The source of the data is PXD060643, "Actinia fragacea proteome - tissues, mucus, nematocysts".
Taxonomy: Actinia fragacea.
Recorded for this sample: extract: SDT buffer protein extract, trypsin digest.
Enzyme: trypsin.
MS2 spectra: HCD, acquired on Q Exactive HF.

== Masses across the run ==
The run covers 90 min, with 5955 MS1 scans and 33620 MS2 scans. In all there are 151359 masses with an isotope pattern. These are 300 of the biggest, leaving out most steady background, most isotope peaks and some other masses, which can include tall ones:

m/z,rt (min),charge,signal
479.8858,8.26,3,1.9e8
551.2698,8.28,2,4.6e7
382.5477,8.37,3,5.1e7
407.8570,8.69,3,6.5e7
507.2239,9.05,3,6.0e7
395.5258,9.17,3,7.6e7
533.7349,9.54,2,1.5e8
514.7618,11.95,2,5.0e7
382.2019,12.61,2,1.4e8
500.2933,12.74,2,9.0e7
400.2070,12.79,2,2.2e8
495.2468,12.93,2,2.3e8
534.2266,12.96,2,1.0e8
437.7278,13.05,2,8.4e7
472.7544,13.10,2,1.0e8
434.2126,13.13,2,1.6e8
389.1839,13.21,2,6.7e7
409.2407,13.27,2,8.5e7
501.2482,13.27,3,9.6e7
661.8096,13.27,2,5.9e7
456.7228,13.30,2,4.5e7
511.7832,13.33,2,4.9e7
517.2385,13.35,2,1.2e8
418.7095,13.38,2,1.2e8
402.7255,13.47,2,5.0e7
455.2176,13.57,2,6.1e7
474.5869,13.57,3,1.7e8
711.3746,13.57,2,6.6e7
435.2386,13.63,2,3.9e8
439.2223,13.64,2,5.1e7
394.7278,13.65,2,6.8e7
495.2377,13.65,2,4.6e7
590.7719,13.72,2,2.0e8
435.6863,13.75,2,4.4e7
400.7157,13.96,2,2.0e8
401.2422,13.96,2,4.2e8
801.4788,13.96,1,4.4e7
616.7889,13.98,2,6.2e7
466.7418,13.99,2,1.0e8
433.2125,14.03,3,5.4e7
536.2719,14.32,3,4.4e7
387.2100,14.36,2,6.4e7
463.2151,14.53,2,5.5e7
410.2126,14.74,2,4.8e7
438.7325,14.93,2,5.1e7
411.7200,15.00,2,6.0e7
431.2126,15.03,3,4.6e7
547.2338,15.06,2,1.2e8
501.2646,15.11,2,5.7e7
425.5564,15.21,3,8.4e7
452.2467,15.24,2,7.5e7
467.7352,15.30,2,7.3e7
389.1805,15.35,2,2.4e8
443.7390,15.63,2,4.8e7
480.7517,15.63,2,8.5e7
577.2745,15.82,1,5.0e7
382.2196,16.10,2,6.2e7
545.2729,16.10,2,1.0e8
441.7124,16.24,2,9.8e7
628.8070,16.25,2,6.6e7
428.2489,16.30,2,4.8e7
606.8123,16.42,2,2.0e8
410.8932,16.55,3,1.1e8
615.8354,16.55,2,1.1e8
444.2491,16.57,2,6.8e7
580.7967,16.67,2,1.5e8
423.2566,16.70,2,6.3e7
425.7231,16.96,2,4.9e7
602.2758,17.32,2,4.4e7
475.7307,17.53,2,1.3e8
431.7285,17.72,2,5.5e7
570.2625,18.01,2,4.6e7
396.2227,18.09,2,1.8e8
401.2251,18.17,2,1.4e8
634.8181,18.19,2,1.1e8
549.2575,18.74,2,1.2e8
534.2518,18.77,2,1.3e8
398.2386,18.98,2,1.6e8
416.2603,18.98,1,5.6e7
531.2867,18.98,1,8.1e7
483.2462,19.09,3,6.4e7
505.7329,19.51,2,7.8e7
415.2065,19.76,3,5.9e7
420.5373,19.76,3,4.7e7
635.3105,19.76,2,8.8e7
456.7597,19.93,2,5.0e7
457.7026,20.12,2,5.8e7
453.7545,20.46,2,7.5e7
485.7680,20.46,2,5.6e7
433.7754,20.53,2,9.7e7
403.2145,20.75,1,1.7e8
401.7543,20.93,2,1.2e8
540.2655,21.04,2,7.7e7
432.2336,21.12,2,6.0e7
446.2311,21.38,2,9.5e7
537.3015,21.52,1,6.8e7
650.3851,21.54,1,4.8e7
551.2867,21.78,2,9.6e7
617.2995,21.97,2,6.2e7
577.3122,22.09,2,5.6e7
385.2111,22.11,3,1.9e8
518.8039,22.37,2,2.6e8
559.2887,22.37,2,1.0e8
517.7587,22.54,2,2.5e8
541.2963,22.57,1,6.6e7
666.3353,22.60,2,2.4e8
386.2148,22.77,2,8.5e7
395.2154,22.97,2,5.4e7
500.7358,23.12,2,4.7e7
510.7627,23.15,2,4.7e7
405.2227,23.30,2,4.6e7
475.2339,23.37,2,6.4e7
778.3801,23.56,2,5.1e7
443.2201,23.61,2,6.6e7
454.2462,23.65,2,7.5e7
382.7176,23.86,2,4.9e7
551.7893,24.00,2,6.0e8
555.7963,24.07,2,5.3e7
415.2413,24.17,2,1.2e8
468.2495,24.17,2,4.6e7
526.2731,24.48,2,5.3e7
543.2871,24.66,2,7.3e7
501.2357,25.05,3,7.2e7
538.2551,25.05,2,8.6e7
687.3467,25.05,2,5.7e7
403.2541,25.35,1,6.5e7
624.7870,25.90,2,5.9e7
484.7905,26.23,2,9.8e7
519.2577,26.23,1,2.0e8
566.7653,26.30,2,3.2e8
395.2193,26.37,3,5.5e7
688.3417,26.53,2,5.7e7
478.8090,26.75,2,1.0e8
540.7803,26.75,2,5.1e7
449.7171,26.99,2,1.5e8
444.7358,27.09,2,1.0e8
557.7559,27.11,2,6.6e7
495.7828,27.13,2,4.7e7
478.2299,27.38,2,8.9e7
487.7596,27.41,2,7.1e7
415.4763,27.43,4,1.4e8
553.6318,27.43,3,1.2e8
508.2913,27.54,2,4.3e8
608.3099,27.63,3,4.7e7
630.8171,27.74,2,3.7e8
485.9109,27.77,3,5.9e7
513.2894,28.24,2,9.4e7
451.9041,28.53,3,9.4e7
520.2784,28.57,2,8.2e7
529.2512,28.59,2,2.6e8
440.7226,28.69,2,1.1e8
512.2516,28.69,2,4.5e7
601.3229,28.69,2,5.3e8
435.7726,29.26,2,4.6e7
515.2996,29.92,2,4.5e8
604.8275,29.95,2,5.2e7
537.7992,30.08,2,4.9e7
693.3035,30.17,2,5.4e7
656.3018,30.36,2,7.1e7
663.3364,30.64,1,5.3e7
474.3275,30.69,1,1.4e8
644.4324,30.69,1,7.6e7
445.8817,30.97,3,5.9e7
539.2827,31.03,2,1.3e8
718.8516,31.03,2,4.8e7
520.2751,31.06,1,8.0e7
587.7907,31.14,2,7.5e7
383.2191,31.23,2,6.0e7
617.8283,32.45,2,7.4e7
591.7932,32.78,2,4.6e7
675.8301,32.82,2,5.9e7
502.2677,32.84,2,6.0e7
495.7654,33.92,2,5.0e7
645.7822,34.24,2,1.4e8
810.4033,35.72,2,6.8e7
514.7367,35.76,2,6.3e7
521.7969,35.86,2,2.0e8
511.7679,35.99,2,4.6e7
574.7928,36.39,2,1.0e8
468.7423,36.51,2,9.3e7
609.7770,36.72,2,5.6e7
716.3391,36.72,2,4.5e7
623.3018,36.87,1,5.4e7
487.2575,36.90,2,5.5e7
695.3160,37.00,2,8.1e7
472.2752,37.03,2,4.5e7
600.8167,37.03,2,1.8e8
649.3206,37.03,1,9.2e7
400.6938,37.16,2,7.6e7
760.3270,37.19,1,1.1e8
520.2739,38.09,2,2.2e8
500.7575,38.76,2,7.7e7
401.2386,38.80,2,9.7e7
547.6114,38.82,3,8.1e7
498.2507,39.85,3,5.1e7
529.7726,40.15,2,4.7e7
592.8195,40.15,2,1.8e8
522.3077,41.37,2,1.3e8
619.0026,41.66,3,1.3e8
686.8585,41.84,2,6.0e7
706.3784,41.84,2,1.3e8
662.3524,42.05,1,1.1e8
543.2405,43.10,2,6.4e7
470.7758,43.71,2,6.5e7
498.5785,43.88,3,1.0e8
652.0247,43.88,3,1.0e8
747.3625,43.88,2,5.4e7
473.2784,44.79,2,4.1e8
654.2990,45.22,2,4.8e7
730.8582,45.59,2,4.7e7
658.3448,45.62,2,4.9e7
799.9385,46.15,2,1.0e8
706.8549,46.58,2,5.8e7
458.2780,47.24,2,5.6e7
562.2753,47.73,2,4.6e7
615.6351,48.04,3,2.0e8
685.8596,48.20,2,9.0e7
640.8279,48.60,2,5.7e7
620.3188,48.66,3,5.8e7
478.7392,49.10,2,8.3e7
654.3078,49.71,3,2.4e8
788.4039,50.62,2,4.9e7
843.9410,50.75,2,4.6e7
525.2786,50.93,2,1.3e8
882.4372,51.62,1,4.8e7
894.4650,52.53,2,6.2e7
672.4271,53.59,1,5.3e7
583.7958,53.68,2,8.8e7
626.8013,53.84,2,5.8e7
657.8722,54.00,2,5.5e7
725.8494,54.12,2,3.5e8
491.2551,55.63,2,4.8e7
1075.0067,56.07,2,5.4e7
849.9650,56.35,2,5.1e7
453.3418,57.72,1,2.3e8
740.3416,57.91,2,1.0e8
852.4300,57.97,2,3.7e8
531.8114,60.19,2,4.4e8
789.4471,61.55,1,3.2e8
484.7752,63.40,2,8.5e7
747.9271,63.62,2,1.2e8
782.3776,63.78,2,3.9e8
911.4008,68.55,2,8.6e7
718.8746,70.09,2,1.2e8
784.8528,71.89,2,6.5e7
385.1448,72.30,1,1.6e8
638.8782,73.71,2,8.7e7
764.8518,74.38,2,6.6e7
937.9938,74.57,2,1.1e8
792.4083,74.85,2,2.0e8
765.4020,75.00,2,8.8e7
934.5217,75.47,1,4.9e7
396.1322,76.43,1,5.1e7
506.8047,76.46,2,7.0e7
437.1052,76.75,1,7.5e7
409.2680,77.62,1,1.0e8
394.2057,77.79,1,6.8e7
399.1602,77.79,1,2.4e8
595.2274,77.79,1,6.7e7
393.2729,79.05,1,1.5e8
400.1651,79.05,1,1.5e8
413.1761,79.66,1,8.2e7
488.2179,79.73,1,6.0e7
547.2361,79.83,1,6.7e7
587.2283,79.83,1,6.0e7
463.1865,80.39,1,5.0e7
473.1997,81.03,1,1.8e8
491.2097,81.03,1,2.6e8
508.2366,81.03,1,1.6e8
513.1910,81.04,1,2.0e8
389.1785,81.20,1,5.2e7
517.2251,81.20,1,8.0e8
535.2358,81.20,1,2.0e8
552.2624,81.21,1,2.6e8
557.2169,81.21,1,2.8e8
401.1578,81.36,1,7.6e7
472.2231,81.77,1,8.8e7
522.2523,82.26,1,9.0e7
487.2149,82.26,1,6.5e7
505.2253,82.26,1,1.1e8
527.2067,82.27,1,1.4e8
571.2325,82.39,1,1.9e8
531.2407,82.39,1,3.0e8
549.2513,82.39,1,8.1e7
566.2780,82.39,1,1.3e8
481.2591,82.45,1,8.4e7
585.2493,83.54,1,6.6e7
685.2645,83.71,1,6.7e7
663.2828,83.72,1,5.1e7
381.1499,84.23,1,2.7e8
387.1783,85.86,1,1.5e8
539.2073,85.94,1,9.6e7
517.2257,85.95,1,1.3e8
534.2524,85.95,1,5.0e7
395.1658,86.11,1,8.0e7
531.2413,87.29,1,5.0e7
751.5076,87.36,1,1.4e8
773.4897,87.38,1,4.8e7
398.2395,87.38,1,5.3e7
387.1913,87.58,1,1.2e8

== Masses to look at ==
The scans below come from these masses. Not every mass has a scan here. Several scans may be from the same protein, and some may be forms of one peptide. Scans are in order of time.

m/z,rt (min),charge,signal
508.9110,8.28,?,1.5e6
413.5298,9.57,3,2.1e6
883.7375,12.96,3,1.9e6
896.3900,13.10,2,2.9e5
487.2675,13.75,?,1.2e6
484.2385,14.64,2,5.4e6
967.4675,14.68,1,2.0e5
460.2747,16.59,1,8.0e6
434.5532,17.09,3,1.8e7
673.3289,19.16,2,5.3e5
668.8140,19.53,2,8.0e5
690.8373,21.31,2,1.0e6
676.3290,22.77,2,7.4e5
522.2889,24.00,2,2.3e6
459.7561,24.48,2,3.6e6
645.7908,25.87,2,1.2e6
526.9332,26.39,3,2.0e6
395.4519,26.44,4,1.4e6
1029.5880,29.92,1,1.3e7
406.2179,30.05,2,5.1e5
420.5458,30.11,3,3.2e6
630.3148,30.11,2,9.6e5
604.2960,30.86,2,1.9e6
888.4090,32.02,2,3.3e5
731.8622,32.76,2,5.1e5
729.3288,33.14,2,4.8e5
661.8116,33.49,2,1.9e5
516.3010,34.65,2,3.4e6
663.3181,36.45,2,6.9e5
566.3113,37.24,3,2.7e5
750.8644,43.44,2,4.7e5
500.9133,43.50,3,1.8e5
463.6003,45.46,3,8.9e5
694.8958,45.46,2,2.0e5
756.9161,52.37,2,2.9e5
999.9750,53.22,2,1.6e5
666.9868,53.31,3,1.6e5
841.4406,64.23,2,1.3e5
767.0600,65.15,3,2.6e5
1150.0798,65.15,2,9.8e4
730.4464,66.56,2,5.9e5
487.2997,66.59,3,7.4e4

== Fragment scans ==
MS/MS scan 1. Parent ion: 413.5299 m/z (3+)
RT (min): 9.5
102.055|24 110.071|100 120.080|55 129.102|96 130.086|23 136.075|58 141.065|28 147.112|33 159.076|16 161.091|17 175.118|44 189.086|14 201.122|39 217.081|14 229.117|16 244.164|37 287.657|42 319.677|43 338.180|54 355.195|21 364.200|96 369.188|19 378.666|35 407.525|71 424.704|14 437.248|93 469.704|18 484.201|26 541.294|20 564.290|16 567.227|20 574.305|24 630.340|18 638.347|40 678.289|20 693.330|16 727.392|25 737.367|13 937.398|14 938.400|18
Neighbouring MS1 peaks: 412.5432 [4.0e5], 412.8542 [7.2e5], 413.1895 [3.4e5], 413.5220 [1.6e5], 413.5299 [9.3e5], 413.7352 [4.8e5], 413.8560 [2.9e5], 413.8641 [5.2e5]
Explained peaks: 175.118: y1 +R | 338.180: y2 +Y | 437.248: y3 +V | 574.305: y4 +H | 287.657: y4++ | 737.367: y5 +Y | 369.188: y5++ | 424.704: y6-H2O++ | 484.201: b4-H2O | 102.055: a1 | 217.081: a2 | 407.525: precursor-H2O+++ | 110.071: H immonium | 136.075: Y immonium
Interpretation: EDKEYHVYR - 99%

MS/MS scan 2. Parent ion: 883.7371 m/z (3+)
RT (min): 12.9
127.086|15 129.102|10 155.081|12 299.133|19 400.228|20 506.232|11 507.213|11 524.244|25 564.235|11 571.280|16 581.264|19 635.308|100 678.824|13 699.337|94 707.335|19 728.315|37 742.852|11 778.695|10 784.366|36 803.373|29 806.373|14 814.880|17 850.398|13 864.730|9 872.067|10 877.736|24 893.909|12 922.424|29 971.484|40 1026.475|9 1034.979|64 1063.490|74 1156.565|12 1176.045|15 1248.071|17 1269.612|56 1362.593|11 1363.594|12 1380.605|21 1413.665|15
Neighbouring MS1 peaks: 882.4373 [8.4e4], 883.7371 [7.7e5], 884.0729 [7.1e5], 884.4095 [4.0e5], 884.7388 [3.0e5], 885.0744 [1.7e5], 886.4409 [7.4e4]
Explained peaks: no assignments
Interpretation: not identified

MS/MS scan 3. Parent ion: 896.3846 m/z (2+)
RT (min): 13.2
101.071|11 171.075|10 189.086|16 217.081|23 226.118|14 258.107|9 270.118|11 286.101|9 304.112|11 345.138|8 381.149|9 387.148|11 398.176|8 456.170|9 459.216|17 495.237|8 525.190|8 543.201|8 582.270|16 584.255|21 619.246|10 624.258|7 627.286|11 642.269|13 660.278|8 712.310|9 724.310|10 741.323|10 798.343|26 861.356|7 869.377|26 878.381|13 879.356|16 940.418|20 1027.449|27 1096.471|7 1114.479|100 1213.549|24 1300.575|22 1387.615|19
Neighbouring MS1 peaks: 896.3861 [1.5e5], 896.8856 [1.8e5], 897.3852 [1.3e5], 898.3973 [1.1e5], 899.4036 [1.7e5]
Explained peaks: 495.237: y5 | 582.270: y6 +S | 798.343: y8 +SE | 869.377: y9 +A | 940.418: y10 +A | 1027.449: y11 +S | 1114.479: y12 +S | 1213.549: y13 +V | 1300.575: y14 +S | 1387.615: y15 +S | 217.081: b2 +SE | 304.112: b3 +S | 1096.471: y12-H2O | 286.101: b3-H2O | 387.148: b4-H2O | 660.278: b7-H2O | 189.086: a2
Interpretation: SESTSSVSSAASESSSSSK - 99%

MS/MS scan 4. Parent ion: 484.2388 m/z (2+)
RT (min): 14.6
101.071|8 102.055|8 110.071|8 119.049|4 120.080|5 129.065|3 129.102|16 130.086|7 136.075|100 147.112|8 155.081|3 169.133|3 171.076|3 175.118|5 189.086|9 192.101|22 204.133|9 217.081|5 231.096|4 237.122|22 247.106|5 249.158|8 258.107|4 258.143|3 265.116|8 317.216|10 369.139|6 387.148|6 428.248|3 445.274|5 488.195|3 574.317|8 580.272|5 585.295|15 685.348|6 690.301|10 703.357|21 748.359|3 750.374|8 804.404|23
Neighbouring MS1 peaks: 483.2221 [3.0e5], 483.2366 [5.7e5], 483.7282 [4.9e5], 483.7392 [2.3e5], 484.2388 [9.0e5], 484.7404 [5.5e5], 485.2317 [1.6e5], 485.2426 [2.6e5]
Explained peaks: 147.112: y1 +K | 204.133: y2 +G | 317.216: y3 +L | 445.274: y4 +Q | 574.317: y5 +E | 703.357: y6 +E | 804.404: y7 +T | 265.116: b2 +YT | 129.102: y1-H2O | 130.086: y1-NH3 | 428.248: y4-NH3 | 685.348: y6-H2O | 247.106: b2-H2O | 237.122: a2 | 231.096: int. TE | 258.107: int. EQ | 369.139: int. EEQ-H2O | 387.148: int. EEQ | 488.195: int. TEEQ | 101.071: Q immonium | 102.055: E immonium | 136.075: Y immonium
Interpretation: YTEEQLGK - 99%

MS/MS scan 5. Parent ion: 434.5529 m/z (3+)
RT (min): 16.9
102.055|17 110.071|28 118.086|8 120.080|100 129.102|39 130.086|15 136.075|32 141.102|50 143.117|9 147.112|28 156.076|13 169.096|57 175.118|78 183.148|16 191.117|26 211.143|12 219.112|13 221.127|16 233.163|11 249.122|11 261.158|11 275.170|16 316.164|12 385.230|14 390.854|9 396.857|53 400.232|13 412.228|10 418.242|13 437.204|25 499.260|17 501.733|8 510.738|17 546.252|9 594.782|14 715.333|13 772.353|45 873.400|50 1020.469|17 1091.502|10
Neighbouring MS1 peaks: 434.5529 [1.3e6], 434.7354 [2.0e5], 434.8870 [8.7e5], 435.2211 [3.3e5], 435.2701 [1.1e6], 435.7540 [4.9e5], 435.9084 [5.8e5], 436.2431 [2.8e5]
Explained peaks: no assignments
Interpretation: unidentified

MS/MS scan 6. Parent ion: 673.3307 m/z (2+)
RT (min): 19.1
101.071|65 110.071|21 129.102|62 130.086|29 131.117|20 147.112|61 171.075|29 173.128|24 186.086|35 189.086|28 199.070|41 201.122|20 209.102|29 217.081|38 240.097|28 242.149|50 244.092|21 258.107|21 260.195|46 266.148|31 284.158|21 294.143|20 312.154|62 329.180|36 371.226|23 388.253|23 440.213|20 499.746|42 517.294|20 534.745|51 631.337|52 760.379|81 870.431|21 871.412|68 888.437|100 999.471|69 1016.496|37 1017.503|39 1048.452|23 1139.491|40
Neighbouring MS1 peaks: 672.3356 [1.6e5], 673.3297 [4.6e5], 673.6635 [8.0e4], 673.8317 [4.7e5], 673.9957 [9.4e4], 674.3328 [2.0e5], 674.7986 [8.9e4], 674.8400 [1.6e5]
Explained peaks: 147.112: y1 +K | 260.195: y2 +L | 388.253: y3 +Q | 517.294: y4 +E | 631.337: y5 +N | 760.379: y6 +E | 888.437: y7 +Q | 1016.496: y8 +Q | 217.081: b2 +ES | 129.102: y1-H2O | 130.086: y1-NH3 | 371.226: y3-NH3 | 870.431: y7-H2O | 871.412: y7-NH3 | 999.471: y8-NH3 | 499.746: y8-H2O++ | 199.070: b2-H2O | 312.154: b3-H2O | 440.213: b4-H2O | 189.086: a2 | 173.128: int. SL-CO | 201.122: int. SL | 240.097: int. QE-H2O | 242.149: int. LQ | 244.092: int. EN | 258.107: int. QE | 329.180: int. SLQ | 101.071: Q immonium | 1017.503: y8 isotope
Interpretation: ESLQQENEQLK - 99%

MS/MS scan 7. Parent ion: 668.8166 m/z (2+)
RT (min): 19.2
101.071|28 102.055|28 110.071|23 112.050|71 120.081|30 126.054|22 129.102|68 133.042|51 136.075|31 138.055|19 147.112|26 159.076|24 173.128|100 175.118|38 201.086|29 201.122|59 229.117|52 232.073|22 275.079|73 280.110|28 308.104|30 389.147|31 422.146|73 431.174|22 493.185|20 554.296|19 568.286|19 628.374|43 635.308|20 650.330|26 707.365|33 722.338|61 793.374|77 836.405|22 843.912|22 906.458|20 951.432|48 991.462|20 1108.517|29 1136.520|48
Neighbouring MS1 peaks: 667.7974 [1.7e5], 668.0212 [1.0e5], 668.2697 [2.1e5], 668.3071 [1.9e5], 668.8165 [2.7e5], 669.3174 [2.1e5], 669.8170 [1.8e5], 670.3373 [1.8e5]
Explained peaks: 175.118: y1 +R | 635.308: y6 | 722.338: y7 +S | 793.374: y8 +A | 906.458: y9 +L | 1108.517: y11 +SD | 229.117: b2 +ID | 431.174: b4 +SD | 201.122: a2 | 101.071: Q immonium
Interpretation: IDSDLASSQASSR - 99%

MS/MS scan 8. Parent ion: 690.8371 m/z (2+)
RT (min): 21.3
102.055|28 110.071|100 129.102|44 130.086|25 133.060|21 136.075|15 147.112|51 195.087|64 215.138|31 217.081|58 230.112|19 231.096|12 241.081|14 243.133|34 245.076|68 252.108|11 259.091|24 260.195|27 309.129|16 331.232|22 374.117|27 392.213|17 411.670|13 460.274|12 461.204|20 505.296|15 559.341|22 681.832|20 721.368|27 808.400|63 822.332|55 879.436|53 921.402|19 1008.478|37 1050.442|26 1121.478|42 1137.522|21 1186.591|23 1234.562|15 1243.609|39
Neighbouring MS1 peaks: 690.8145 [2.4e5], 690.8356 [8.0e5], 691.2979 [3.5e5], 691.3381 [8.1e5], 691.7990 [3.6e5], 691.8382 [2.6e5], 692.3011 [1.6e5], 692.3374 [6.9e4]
Explained peaks: no assignments
Interpretation: unidentified

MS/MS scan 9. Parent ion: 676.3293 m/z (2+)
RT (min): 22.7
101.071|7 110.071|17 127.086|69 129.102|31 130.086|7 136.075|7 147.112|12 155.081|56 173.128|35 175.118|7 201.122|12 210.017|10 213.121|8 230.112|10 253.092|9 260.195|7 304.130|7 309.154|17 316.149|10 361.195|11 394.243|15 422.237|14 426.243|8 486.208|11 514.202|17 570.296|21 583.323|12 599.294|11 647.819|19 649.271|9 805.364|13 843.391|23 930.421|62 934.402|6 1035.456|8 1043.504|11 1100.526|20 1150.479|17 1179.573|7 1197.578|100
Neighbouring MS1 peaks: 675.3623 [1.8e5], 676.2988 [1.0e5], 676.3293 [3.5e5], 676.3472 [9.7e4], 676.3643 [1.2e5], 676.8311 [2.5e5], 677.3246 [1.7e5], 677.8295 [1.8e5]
Explained peaks: 175.118: y1 +R | 426.243: y4 +PGP | 570.296: y6 +GS | 843.391: y9 +GTD | 930.421: y10 +S | 1043.504: y11 +I | 1100.526: y12 +G | 1197.578: y13 +P | 599.294: y13++ | 647.819: y14++ +P | 155.081: b2 +GP | 309.154: b4 +PG | 422.237: b5 +I | 1179.573: y13-H2O | 127.086: a2 | 394.243: a5 | 173.128: int. IS-CO | 201.122: int. IS
Interpretation: GPPGISGTDGSPGPR - 99%

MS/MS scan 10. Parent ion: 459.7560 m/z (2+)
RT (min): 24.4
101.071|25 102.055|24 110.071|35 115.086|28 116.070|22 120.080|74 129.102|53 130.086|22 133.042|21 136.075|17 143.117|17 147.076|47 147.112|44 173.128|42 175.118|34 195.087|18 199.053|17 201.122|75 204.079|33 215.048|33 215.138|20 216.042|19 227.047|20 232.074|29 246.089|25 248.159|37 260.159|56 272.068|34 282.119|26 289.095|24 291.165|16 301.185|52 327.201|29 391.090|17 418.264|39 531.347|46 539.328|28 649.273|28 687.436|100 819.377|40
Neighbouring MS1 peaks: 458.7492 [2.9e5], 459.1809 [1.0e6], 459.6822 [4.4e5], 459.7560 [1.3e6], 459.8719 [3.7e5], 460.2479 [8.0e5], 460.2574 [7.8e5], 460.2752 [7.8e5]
Explained peaks: 147.112: y1 +K | 248.159: y2 +T | 418.264: y4 +GI | 531.347: y5 +I | 687.436: y7 +GV | 232.074: b2 +AC[+57.0215] | 289.095: b3 +G | 129.102: y1-H2O | 130.086: y1-NH3 | 201.122: y4-NH3++ | 204.079: a2 | 327.201: int. GVIG | 133.042: C(cam) immonium
Interpretation: AC[+57.0215]GVIGITK - 99%

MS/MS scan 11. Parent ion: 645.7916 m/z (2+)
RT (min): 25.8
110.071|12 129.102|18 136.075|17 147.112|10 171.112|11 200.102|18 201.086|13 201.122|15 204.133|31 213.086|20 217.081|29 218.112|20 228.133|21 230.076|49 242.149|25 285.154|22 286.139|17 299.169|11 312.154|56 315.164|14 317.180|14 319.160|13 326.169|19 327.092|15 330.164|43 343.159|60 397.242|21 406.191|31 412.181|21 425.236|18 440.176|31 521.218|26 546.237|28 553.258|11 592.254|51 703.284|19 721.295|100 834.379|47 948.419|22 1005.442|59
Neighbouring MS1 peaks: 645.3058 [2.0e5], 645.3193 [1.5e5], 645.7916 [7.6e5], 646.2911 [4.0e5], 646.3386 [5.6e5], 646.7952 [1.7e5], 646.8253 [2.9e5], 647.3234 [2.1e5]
Explained peaks: 147.112: y1 +K | 204.133: y2 +G | 319.160: y3 +D | 406.191: y4 +S | 521.218: y5 +D | 592.254: y6 +A | 721.295: y7 +E | 834.379: y8 +I | 948.419: y9 +N | 1005.442: y10 +G | 286.139: b3 +GDL | 343.159: b4 +G | 129.102: y1-H2O | 703.284: y7-H2O | 440.176: b5-NH3 | 553.258: b6-NH3 | 315.164: a4 | 171.112: int. LG | 201.086: int. EA | 228.133: int. NI | 285.154: int. LGN
Interpretation: GDLGNIEADSDGK - 99%

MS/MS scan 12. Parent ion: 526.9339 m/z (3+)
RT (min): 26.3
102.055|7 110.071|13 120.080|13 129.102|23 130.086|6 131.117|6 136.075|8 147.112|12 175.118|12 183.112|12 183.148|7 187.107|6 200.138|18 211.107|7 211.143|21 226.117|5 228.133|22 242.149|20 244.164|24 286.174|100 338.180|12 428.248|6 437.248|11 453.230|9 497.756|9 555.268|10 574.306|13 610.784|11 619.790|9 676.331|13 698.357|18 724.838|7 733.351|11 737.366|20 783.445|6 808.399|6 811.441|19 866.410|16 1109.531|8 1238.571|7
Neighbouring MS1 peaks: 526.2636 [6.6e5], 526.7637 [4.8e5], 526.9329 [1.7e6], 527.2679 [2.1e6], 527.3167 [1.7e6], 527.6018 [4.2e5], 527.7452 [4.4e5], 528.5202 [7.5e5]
Relative to scan 1, this peptide measures about 340.21 Da heavier. Shared peaks include scan 1's y1, y2, y3, y4 and y5.
Explained peaks: 175.118: y1 +R | 338.180: y2 +Y | 437.248: y3 +V | 574.306: y4 +H | 737.366: y5 +Y | 866.410: y6 +E | 497.756: y7++ +K | 1109.531: y8 +D | 555.268: y8++ | 1238.571: y9 +E | 619.790: y9++ | 676.331: y10++ +L | 733.351: y11++ +N | 228.133: b2 +IN | 610.784: y9-H2O++ | 724.838: y11-NH3++ | 211.107: b2-NH3 | 453.230: b4-NH3 | 200.138: a2 | 102.055: E immonium | 110.071: H immonium | 136.075: Y immonium
Interpretation: INLEDKEYHVYR - 99%

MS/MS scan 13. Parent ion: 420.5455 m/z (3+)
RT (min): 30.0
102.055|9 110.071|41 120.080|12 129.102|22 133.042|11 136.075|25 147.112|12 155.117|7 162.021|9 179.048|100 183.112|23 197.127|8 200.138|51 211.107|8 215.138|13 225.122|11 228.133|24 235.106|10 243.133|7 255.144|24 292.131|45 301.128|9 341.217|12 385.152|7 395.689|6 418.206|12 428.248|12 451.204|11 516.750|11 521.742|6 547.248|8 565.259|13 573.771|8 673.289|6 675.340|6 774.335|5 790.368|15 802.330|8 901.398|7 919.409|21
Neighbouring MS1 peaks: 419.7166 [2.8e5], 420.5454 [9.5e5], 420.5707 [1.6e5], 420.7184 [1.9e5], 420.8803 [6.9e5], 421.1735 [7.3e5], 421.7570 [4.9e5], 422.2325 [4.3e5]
Against scan 12, the neutral mass is about 319.17 Da lighter. The peaks in common include scan 12's b2. Shifted by that mass, divided by the ion's charge: that scan's y4 to 255.144 (y2 here), y5 to 418.206 (y3 here), y6 to 547.248 (y4 here), y8 to 790.368 (y6 here), y8++ to 395.689 (y6++ here).
Explained peaks: 255.144: y2 +HV | 418.206: y3 +Y | 547.248: y4 +E | 675.340: y5 +K | 790.368: y6 +D | 395.689: y6++ | 919.409: y7 +E | 516.750: y8++ +L | 573.771: y9++ +N | 228.133: b2 +IN | 341.217: b3 +L | 901.398: y7-H2O | 451.204: y7-H2O++ | 565.259: y9-NH3++ | 211.107: b2-NH3 | 200.138: a2 | 215.138: int. LE-CO | 225.122: int. LE-H2O | 243.133: int. LE | 301.128: int. YH | 102.055: E immonium | 110.071: H immonium | 136.075: Y immonium
Interpretation: INLEDKEYHV - 99%

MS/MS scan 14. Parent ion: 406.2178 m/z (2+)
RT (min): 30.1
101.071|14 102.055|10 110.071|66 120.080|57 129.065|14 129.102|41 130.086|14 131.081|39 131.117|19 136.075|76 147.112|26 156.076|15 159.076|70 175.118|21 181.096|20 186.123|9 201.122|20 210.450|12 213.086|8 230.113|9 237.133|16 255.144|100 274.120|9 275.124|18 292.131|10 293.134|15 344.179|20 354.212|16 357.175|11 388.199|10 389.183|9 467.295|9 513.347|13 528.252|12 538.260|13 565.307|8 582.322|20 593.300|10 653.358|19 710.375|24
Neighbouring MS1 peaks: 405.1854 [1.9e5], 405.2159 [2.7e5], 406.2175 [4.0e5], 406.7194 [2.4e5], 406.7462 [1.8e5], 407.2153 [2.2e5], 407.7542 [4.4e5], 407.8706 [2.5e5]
Explained peaks: 255.144: y2 +HV | 354.212: y3 +V | 467.295: y4 +L | 582.322: y5 +D | 653.358: y6 +A | 710.375: y7 +G | 159.076: b2 +TG | 230.113: b3 +A | 237.133: y2-H2O | 131.081: a2 | 101.071: int. GA-CO | 129.065: int. GA | 357.175: int. GADL | 110.071: H immonium
Interpretation: TGADLVHV - 99%

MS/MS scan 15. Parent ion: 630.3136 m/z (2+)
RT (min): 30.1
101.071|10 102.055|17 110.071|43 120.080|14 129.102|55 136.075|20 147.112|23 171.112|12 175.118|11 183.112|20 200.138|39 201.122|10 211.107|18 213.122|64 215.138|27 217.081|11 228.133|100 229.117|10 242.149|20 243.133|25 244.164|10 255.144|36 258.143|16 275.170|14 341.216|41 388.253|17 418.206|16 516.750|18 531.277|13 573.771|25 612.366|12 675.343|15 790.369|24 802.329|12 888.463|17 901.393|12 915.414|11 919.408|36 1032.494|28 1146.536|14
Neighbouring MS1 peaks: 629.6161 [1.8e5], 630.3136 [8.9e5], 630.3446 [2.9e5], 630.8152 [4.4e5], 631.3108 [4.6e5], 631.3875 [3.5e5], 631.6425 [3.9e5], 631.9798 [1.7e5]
The same neutral mass as scan 13, at another charge and at about the same time. Recurring here: scan 13's b3, y2, y3, y5, y6, y7, y8++ and y9++.
Explained peaks: 255.144: y2 +HV | 418.206: y3 +Y | 675.343: y5 +KE | 790.369: y6 +D | 919.408: y7 +E | 1032.494: y8 +L | 516.750: y8++ | 1146.536: y9 +N | 573.771: y9++ | 228.133: b2 +IN | 341.216: b3 +L | 901.393: y7-H2O | 211.107: b2-NH3 | 200.138: a2 | 215.138: int. LE-CO | 243.133: int. LE | 258.143: int. KE | 102.055: E immonium | 110.071: H immonium | 136.075: Y immonium
Interpretation: INLEDKEYHV - 99%

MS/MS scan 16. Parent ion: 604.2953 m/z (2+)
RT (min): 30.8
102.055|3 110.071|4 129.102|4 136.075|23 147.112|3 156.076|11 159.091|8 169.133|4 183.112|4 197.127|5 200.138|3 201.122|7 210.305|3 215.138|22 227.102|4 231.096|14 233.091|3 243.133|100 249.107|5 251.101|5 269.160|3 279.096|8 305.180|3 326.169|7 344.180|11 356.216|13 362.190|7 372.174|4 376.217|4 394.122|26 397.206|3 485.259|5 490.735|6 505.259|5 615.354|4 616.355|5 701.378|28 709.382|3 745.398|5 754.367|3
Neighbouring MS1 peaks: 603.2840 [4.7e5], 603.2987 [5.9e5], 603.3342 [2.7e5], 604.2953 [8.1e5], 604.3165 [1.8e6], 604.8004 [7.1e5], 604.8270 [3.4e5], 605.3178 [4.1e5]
Explained peaks: 147.112: y1 +K | 305.180: y3 +TG | 376.217: y4 +A | 505.259: y5 +E | 701.378: y7 +PV | 279.096: b2 +YD | 394.122: b3 +D | 129.102: y1-H2O | 251.101: a2 | 326.169: int. DIP | 397.206: int. PVEA | 102.055: E immonium | 136.075: Y immonium
Interpretation: YDDIPVEATGK - 99%

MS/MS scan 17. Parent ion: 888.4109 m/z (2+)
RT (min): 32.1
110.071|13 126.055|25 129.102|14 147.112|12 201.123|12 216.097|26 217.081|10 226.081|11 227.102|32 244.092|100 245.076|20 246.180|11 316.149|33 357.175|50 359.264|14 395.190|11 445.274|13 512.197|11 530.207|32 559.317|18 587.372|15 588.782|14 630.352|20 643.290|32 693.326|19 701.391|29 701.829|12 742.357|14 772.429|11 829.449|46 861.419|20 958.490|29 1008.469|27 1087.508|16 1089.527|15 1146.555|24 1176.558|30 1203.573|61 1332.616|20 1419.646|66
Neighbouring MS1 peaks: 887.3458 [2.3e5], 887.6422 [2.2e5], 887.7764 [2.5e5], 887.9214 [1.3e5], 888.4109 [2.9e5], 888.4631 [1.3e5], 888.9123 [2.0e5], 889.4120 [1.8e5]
Explained peaks: 147.112: y1 +K | 246.180: y2 +V | 445.274: y4 +AQ | 559.317: y5 +N | 630.352: y6 +A | 701.391: y7 +A | 772.429: y8 +A | 829.449: y9 +G | 958.490: y10 +E | 1089.527: y11 +M | 1146.555: y12 +G | 1203.573: y13 +G | 1332.616: y14 +E | 1419.646: y15 +S | 244.092: b2 +NE | 357.175: b3 +I | 129.102: y1-H2O | 226.081: b2-H2O | 216.097: a2 | 201.123: int. IS | 217.081: int. SE
Interpretation: NEISEGGMEGAAANAQVK - 99%

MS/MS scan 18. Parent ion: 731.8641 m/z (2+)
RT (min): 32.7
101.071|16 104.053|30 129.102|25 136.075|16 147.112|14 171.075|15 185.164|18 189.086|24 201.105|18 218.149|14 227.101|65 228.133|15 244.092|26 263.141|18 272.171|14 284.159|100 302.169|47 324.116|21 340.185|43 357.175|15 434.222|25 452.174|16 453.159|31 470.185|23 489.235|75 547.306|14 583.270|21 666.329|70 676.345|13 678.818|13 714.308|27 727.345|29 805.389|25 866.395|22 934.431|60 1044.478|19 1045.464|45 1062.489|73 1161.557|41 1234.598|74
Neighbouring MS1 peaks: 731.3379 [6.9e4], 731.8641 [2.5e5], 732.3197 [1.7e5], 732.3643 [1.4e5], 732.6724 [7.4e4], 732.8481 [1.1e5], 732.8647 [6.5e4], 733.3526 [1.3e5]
Explained peaks: 147.112: y1 +K | 218.149: y2 +A | 434.222: y4 +SE | 547.306: y5 +L | 676.345: y6 +E | 805.389: y7 +E | 934.431: y8 +E | 1062.489: y9 +Q | 1161.557: y10 +V | 189.086: b2 +ST | 302.169: b3 +L | 129.102: y1-H2O | 1044.478: y9-H2O | 1045.464: y9-NH3 | 171.075: b2-H2O | 284.159: b3-H2O | 228.133: int. VQ | 357.175: int. VQE | 101.071: Q immonium
Interpretation: STLVQEEELSEAK - 99%

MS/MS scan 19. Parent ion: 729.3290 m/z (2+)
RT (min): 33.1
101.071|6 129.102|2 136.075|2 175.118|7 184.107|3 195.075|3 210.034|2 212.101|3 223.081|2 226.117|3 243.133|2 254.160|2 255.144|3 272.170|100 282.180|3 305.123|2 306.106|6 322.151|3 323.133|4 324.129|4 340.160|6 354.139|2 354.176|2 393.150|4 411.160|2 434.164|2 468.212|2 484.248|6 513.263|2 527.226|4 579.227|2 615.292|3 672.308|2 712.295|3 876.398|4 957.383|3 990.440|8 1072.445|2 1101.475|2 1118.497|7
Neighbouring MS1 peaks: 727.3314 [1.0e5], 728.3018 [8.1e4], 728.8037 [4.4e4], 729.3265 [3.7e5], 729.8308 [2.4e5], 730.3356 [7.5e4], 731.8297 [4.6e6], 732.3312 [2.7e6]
Explained peaks: 175.118: y1 +R | 272.170: y2 +P | 484.248: y4 +PD | 615.292: y5 +M | 876.398: y7 +FN | 990.440: y8 +N | 1118.497: y9 +Q | 672.308: y11++ +PQ | 212.101: b2 +NP | 340.160: b3 +Q | 468.212: b4 +Q | 254.160: y2-H2O | 255.144: y2-NH3 | 1101.475: y9-NH3 | 195.075: b2-NH3 | 322.151: b3-H2O | 323.133: b3-NH3 | 712.295: b6-NH3 | 957.383: b8-NH3 | 184.107: a2 | 226.117: int. PQ | 354.176: int. PQQ | 101.071: Q immonium
Interpretation: NPQQNFNMPDPR - 99%

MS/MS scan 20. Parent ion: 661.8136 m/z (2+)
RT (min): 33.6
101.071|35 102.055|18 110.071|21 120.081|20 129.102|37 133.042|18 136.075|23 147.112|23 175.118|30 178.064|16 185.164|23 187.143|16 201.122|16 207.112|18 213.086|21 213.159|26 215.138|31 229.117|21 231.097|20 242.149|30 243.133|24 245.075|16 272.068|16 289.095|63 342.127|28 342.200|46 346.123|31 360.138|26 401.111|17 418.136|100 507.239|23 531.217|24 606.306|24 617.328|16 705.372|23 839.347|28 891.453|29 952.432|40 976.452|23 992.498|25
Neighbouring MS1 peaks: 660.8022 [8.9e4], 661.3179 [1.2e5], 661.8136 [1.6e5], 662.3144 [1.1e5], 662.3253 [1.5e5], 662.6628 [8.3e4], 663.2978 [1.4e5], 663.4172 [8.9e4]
Explained peaks: 147.112: y1 +K | 507.239: y5 | 606.306: y6 +V | 705.372: y7 +V | 891.453: y8 +W | 992.498: y9 +T | 129.102: y1-H2O | 101.071: Q immonium
Interpretation: DSQTWVVSSADK - 90%

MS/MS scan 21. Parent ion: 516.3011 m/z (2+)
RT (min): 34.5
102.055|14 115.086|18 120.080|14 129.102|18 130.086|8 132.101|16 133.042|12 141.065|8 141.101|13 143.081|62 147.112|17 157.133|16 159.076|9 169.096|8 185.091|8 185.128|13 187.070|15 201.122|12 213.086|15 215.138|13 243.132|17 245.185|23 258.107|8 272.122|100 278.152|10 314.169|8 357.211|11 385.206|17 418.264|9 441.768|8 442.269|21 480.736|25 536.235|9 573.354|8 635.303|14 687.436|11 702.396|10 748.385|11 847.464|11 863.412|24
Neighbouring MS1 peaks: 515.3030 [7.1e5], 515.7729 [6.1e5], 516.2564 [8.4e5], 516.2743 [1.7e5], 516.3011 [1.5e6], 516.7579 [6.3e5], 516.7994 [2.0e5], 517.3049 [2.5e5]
Compared with scan 10, the neutral mass is about 113.09 Da heavier. Shared peaks include scan 10's y1, y4 and y7.
Explained peaks: 147.112: y1 +K | 418.264: y4 +GIT | 687.436: y7 +GVI | 847.464: y8 +C[+57.0215] | 185.128: b2 +LA | 129.102: y1-H2O | 130.086: y1-NH3 | 157.133: a2 | 133.042: C(cam) immonium
Interpretation: LAC[+57.0215]GVIGITK - 75%; other - 25%

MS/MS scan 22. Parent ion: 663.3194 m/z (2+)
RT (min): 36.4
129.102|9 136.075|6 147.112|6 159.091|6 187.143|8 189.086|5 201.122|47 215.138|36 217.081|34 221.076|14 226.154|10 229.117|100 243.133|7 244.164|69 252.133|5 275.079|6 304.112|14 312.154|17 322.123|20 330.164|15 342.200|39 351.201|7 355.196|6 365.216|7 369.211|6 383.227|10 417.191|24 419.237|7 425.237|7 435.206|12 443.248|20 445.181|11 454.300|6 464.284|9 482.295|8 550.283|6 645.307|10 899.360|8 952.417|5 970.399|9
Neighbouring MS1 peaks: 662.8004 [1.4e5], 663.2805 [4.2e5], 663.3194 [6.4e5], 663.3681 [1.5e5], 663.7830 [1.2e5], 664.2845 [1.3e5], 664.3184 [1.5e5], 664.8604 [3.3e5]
Explained peaks: no assignments
Interpretation: unknown

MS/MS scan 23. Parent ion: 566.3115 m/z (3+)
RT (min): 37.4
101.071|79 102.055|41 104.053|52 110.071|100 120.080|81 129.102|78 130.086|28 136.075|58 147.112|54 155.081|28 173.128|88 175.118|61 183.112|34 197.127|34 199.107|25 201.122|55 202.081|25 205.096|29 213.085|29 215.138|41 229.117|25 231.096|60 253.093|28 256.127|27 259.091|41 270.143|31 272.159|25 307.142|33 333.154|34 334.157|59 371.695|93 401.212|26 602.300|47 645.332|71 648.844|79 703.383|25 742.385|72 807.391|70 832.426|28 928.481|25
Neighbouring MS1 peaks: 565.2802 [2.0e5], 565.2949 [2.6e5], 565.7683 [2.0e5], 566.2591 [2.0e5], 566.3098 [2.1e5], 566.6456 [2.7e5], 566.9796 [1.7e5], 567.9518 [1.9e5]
Explained peaks: 147.112: y1 +K | 928.481: y8 | 648.844: y12++ | 201.122: b2 +VT | 129.102: y1-H2O | 130.086: y1-NH3 | 183.112: b2-H2O | 270.143: b3-H2O | 173.128: a2 | 256.127: int. PSA | 272.159: int. SAL | 101.071: Q immonium | 102.055: E immonium
Interpretation: VTSLPSALDQEVGRPK - 90%

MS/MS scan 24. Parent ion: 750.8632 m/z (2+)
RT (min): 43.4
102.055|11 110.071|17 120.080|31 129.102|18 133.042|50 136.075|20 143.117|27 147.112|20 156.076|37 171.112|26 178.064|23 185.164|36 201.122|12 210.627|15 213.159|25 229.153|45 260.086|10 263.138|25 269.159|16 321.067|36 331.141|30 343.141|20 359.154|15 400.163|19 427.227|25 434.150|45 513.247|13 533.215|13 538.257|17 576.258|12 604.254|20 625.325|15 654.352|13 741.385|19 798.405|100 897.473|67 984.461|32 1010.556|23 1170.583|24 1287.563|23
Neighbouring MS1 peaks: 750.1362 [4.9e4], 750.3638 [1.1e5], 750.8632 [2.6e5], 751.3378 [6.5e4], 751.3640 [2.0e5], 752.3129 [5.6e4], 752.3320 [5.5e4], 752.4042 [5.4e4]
Explained peaks: 156.076: y1 +H | 269.159: y2 +I | 427.227: y4 +GT | 654.352: y6 +VQ | 741.385: y7 +S | 798.405: y8 +G | 897.473: y9 +V | 1010.556: y10 +L | 1170.583: y11 +C[+57.0215] | 171.112: b2 +AV | 331.141: b3 +C[+57.0215] | 604.254: b5 +C[+57.0215]L | 538.257: y5-NH3 | 143.117: a2 | 576.258: a5 | 185.164: int. LV-CO | 213.159: int. LV | 321.067: int. C[+57.0215]C[+57.0215] | 434.150: int. C[+57.0215]C[+57.0215]L | 533.215: int. VC[+57.0215]C[+57.0215]L | 110.071: H immonium | 133.042: C(cam) immonium
Interpretation: AVC[+57.0215]C[+57.0215]LVGSVQGTIH - 99%

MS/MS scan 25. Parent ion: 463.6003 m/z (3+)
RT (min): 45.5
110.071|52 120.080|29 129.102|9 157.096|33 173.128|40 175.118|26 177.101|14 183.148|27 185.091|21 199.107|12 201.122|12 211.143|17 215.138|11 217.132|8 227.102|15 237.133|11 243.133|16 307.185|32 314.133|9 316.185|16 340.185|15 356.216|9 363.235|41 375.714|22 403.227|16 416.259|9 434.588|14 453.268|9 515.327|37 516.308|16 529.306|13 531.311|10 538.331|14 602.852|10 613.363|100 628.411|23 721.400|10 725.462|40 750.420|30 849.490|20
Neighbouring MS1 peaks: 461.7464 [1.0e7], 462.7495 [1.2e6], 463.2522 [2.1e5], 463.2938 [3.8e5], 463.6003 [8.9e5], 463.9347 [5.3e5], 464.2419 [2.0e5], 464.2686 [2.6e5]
Explained peaks: 175.118: y1 +R | 403.227: y3 +LD | 516.308: y4 +L | 613.363: y5 +P | 307.185: y5++ | 750.420: y6 +H | 375.714: y6++ | 849.490: y7 +V | 538.331: y9++ +LI | 602.852: y10++ +E | 434.588: y11+++ +P | 185.091: b2 +SP | 314.133: b3 +E | 157.096: a2 | 183.148: int. PL-CO | 199.107: int. PE-CO | 211.143: int. PL | 215.138: int. EL-CO | 227.102: int. PE | 237.133: int. VH | 243.133: int. EL | 340.185: int. PEL | 356.216: int. ELI | 453.268: int. PELI | 110.071: H immonium
Interpretation: SPELIVHPLLDR - 99%

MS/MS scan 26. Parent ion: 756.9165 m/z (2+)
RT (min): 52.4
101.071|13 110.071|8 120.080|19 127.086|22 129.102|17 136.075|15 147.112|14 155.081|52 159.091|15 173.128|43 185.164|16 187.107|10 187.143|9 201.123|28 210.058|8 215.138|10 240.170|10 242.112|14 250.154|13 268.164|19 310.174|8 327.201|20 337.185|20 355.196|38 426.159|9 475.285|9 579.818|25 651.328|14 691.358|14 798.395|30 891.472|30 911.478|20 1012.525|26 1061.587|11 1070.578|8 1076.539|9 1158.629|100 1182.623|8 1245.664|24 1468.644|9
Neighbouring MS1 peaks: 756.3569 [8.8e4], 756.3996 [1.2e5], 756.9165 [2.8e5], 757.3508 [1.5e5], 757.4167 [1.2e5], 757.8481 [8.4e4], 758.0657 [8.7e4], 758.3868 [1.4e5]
Explained peaks: 147.112: y1 +K | 475.285: y4 +NIT | 691.358: y6 +TD | 891.472: y8 +SL | 1061.587: y10 +GI | 1158.629: y11 +P | 579.818: y11++ | 1245.664: y12 +S | 155.081: b2 +GP | 268.164: b3 +L | 355.196: b4 +S | 129.102: y1-H2O | 250.154: b3-H2O | 337.185: b4-H2O | 127.086: a2 | 240.170: a3 | 327.201: a4 | 173.128: int. LS-CO | 187.143: int. LT-CO | 201.123: int. LS | 215.138: int. LT | 242.112: int. SPG
Interpretation: GPLSPGISLTDNITK - 99%

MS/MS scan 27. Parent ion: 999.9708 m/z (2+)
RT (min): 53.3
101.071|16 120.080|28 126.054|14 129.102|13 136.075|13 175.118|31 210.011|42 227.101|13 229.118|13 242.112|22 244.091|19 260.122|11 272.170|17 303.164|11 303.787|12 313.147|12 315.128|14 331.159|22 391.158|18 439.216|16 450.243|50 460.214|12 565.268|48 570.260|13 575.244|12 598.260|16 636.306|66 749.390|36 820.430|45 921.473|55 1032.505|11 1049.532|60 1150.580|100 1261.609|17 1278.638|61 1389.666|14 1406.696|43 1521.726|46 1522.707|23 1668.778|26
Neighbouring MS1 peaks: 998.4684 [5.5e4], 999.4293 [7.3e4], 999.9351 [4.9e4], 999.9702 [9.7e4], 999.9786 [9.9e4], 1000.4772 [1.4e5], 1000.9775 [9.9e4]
Explained peaks: 175.118: y1 +R | 450.243: y3 +FQ | 565.268: y4 +D | 636.306: y5 +A | 749.390: y6 +L | 820.430: y7 +A | 921.473: y8 +T | 1049.532: y9 +Q | 1150.580: y10 +T | 1278.638: y11 +Q | 1406.696: y12 +Q | 1521.726: y13 +D | 1668.778: y14 +F | 260.122: b3 +TTG | 331.159: b4 +A | 1032.505: y9-NH3 | 1261.609: y11-NH3 | 1389.666: y12-NH3 | 242.112: b3-H2O | 313.147: b4-H2O | 460.214: b5-H2O | 575.244: b6-H2O | 303.164: a4 | 244.091: int. DQ | 391.158: int. FDQ | 101.071: Q immonium | 120.080: F immonium
Interpretation: TTGAFDQQTQTALADFQR - 90%

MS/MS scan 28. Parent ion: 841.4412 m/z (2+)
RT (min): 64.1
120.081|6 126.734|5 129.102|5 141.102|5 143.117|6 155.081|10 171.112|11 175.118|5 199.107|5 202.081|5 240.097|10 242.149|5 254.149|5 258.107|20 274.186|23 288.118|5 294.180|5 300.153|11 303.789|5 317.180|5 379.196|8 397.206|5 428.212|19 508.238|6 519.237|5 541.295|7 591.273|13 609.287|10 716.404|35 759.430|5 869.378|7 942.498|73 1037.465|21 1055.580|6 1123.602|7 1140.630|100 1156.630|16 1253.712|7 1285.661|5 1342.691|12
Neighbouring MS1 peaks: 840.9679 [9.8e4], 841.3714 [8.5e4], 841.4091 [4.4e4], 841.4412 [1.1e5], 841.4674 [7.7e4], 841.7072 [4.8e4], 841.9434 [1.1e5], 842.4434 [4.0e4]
Explained peaks: 175.118: y1 +R | 716.404: y6 | 942.498: y8 +PE | 1055.580: y9 +L | 1156.630: y10 +T | 1285.661: y11 +E | 1342.691: y12 +G | 397.206: b4 | 379.196: b4-H2O | 508.238: b5-H2O | 609.287: b6-H2O | 199.107: a2 | 288.118: int. GET | 300.153: int. IGE | 120.081: F immonium
Interpretation: EPIGETLPEPPSFLR - 99%

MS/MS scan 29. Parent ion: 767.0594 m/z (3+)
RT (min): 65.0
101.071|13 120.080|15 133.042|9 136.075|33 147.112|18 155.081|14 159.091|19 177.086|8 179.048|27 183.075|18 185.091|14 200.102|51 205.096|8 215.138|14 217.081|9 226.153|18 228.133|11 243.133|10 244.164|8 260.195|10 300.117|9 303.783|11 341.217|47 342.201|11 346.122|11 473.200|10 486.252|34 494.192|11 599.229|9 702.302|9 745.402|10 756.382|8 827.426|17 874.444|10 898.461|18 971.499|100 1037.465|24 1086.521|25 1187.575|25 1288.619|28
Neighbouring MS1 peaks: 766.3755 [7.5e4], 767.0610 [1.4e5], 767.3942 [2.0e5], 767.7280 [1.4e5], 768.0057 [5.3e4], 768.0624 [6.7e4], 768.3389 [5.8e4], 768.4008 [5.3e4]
Explained peaks: 147.112: y1 +K | 260.195: y2 +L | 745.402: y6 | 874.444: y7 +E | 971.499: y8 +P | 486.252: y8++ | 1086.521: y9 +D | 1187.575: y10 +T | 1288.619: y11 +T | 200.102: b2 +AQ | 756.382: b7 | 827.426: b8 +A | 898.461: b9 +A | 183.075: b2-NH3 | 215.138: int. LT | 217.081: int. TD | 228.133: int. QV | 243.133: int. EL | 599.229: int. PENEE | 101.071: Q immonium
Interpretation: AQLSQVEAALTTDPENEELLK - 99%

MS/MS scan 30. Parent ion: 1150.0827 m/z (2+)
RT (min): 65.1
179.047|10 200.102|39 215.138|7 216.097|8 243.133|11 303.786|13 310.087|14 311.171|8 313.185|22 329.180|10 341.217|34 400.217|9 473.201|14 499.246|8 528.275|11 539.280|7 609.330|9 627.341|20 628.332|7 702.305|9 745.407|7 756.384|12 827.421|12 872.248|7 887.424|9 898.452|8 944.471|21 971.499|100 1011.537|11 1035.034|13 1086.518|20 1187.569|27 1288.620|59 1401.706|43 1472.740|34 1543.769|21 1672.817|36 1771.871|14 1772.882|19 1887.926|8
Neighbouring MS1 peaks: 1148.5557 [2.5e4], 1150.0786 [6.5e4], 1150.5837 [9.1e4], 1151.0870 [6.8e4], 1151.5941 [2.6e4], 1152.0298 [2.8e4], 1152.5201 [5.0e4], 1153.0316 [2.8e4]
Same neutral mass as scan 29, at another charge and at about the same time. The peaks in common include scan 29's b7, b8, b9, y6, y8, y9, y10 and y11.
Explained peaks: 745.407: y6 | 971.499: y8 +PE | 1086.518: y9 +D | 1187.569: y10 +T | 1288.620: y11 +T | 1401.706: y12 +L | 1472.740: y13 +A | 1543.769: y14 +A | 1672.817: y15 +E | 1771.871: y16 +V | 200.102: b2 +AQ | 313.185: b3 +L | 400.217: b4 +S | 528.275: b5 +Q | 627.341: b6 +V | 756.384: b7 +E | 827.421: b8 +A | 898.452: b9 +A | 1011.537: b10 +L | 609.330: b6-H2O | 215.138: int. LT | 216.097: int. SQ | 243.133: int. EL | 311.171: int. QLS-H2O | 329.180: int. QLS | 1772.882: y16 isotope
Interpretation: AQLSQVEAALTTDPENEELLK - 99%

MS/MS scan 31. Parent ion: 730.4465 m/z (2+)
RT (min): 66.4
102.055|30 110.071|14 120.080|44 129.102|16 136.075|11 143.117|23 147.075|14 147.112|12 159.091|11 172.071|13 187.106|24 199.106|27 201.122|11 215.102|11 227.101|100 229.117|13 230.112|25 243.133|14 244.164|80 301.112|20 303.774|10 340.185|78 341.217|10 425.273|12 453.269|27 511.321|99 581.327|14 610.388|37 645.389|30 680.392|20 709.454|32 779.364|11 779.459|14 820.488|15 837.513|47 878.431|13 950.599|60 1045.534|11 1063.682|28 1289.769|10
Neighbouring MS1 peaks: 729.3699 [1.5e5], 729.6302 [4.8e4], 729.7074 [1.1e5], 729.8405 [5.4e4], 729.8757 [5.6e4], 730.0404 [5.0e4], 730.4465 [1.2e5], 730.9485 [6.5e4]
Explained peaks: 147.112: y1 +K | 244.164: y2 +P | 511.321: y5 +PGL | 610.388: y6 +V | 709.454: y7 +V | 837.513: y8 +Q | 950.599: y9 +I | 1063.682: y10 +I | 1289.769: y12 +PE | 645.389: y12++ | 129.102: y1-H2O | 820.488: y8-NH3 | 143.117: a2 | 199.106: int. PE-CO | 227.101: int. PE | 243.133: int. EI | 340.185: int. PEI | 341.217: int. IQV | 453.269: int. PEII | 581.327: int. PEIIQ | 680.392: int. PEIIQV | 102.055: E immonium
Interpretation: AVPEIIQVVPGLPK - 99%

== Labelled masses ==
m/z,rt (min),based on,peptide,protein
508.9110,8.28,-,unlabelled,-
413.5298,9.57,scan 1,EDKEYHVYR,"10 kDa heat shock protein, mitochondrial (A0A6P8I6K1)"
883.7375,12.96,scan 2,unlabelled,-
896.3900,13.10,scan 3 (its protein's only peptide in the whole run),SESTSSVSSAASESSSSSK,DNA topoisomerase 2 (A0A6P8H7T6) (rests on one peptide)
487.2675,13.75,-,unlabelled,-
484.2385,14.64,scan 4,YTEEQLGK,Endophilin-B1-like isoform X2 (A0A6P8IXB0)
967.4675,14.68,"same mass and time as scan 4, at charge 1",YTEEQLGK,Endophilin-B1-like isoform X2 (A0A6P8IXB0)
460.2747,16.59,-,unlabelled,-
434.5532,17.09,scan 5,unlabelled,-
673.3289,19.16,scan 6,ESLQQENEQLK,Dynactin subunit 1 (A0A6P8HNU3)
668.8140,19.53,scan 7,IDSDLASSQASSR,Neurabin-1 (A0A6P8H5B3)
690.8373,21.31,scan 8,unlabelled,-
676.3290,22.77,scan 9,GPPGISGTDGSPGPR,Collagen alpha chain-like (A0A6P8IHH8)
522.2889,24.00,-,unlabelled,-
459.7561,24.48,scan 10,AC[+57.0215]GVIGITK,Superoxide dismutase [Cu-Zn] (A0A6P8IZ04)
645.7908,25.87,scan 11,GDLGNIEADSDGK,Superoxide dismutase [Cu-Zn] (A0A6P8IZ04)
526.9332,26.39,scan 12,INLEDKEYHVYR,"10 kDa heat shock protein, mitochondrial (A0A6P8I6K1)"
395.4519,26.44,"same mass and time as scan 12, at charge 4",INLEDKEYHVYR,"10 kDa heat shock protein, mitochondrial (A0A6P8I6K1)"
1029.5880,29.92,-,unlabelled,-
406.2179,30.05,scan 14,TGADLVHV,ATP-dependent (S)-NAD(P)H-hydrate dehydratase (A0A6P8ISN3)
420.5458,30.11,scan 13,INLEDKEYHV,"10 kDa heat shock protein, mitochondrial (A0A6P8I6K1)"
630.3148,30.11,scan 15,INLEDKEYHV,"10 kDa heat shock protein, mitochondrial (A0A6P8I6K1)"
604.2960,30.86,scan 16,YDDIPVEATGK,RNA helicase (A0A6P8HGB7)
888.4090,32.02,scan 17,NEISEGGMEGAAANAQVK,Dynactin subunit 1 (A0A6P8HNU3)
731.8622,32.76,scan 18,STLVQEEELSEAK,Epidermal growth factor receptor substrate 15-like 1 isoform X1 (A0A6P8J4M2)
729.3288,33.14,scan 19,NPQQNFNMPDPR,RNA helicase (A0A6P8HGB7)
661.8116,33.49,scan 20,DSQTWVVSSADK,Epidermal growth factor receptor substrate 15-like 1 isoform X1 (A0A6P8J4M2)
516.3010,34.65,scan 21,LAC[+57.0215]GVIGITK (uncertain),"Superoxide dismutase [Cu-Zn] (A0A6P8IZ04), if the peptide is right"
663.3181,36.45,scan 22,unlabelled,-
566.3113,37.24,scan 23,VTSLPSALDQEVGRPK,Neurabin-1 (A0A6P8H5B3)
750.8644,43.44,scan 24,AVC[+57.0215]C[+57.0215]LVGSVQGTIH,Superoxide dismutase [Cu-Zn] (A0A6P8IZ04)
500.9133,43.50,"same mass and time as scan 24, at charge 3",AVC[+57.0215]C[+57.0215]LVGSVQGTIH,Superoxide dismutase [Cu-Zn] (A0A6P8IZ04)
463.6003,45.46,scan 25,SPELIVHPLLDR,ATP-dependent (S)-NAD(P)H-hydrate dehydratase (A0A6P8ISN3)
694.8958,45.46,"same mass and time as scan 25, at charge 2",SPELIVHPLLDR,ATP-dependent (S)-NAD(P)H-hydrate dehydratase (A0A6P8ISN3)
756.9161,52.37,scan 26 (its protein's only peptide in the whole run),GPLSPGISLTDNITK,Nuclear inhibitor of protein phosphatase 1 (A0A6P8HWH7) (rests on one peptide)
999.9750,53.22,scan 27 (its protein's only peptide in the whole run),TTGAFDQQTQTALADFQR,Uncharacterized protein LOC116302981 (A0A6P8IPI9) (rests on one peptide)
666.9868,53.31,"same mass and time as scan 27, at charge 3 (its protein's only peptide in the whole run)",TTGAFDQQTQTALADFQR,Uncharacterized protein LOC116302981 (A0A6P8IPI9) (rests on one peptide)
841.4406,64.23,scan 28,EPIGETLPEPPSFLR,Hemicentin-1-like (A0A6P8I2Y8)
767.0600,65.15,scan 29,AQLSQVEAALTTDPENEELLK,Survival of motor neuron-related-splicing factor 30 (A0A6P8I3I0)
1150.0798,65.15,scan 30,AQLSQVEAALTTDPENEELLK,Survival of motor neuron-related-splicing factor 30 (A0A6P8I3I0)
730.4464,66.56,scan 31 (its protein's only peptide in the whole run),AVPEIIQVVPGLPK,Acetyl-coenzyme A synthetase (A0A6P8H1G6) (rests on one peptide)
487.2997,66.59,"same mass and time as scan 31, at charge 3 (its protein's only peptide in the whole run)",AVPEIIQVVPGLPK,Acetyl-coenzyme A synthetase (A0A6P8H1G6) (rests on one peptide)

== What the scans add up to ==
- Scans 1, 12, 13 and 15: 3 peptides of 10 kDa heat shock protein, mitochondrial (LOC116296732, A0A6P8I6K1, Actinia tenebrosa). These scans cover residues 80-91 of its 101 residues.
- Scans 6 and 17: 2 peptides of Dynactin subunit 1 (LOC116291280, A0A6P8HNU3, Actinia tenebrosa). These scans cover residues 302-312 and 327-344 of its 828 residues.
- Scans 7 and 23: 2 peptides of Neurabin-1 (LOC116288073, A0A6P8H5B3, Actinia tenebrosa). These scans cover residues 1016-1031 and 1058-1070 of its 1265 residues.
- Scans 10, 11 and 24: 3 peptides of Superoxide dismutase [Cu-Zn] (LOC116305290, A0A6P8IZ04, Actinia tenebrosa). These scans cover residues 4-17, 81-93 and 144-152 of its 152 residues. Scan 21 may belong here too.
- Scans 14 and 25: 2 peptides of ATP-dependent (S)-NAD(P)H-hydrate dehydratase (LOC116304332, A0A6P8ISN3, Actinia tenebrosa). These scans cover residues 73-80 and 94-105 of its 332 residues.
- Scans 16 and 19: 2 peptides of RNA helicase (LOC116291799, A0A6P8HGB7, Actinia tenebrosa). These scans cover residues 51-62 and 171-181 of its 654 residues.
- Scans 18 and 20: 2 peptides of Epidermal growth factor receptor substrate 15-like 1 isoform X1 (LOC116308367, A0A6P8J4M2, Actinia tenebrosa). These scans cover residues 247-258 and 482-494 of its 796 residues.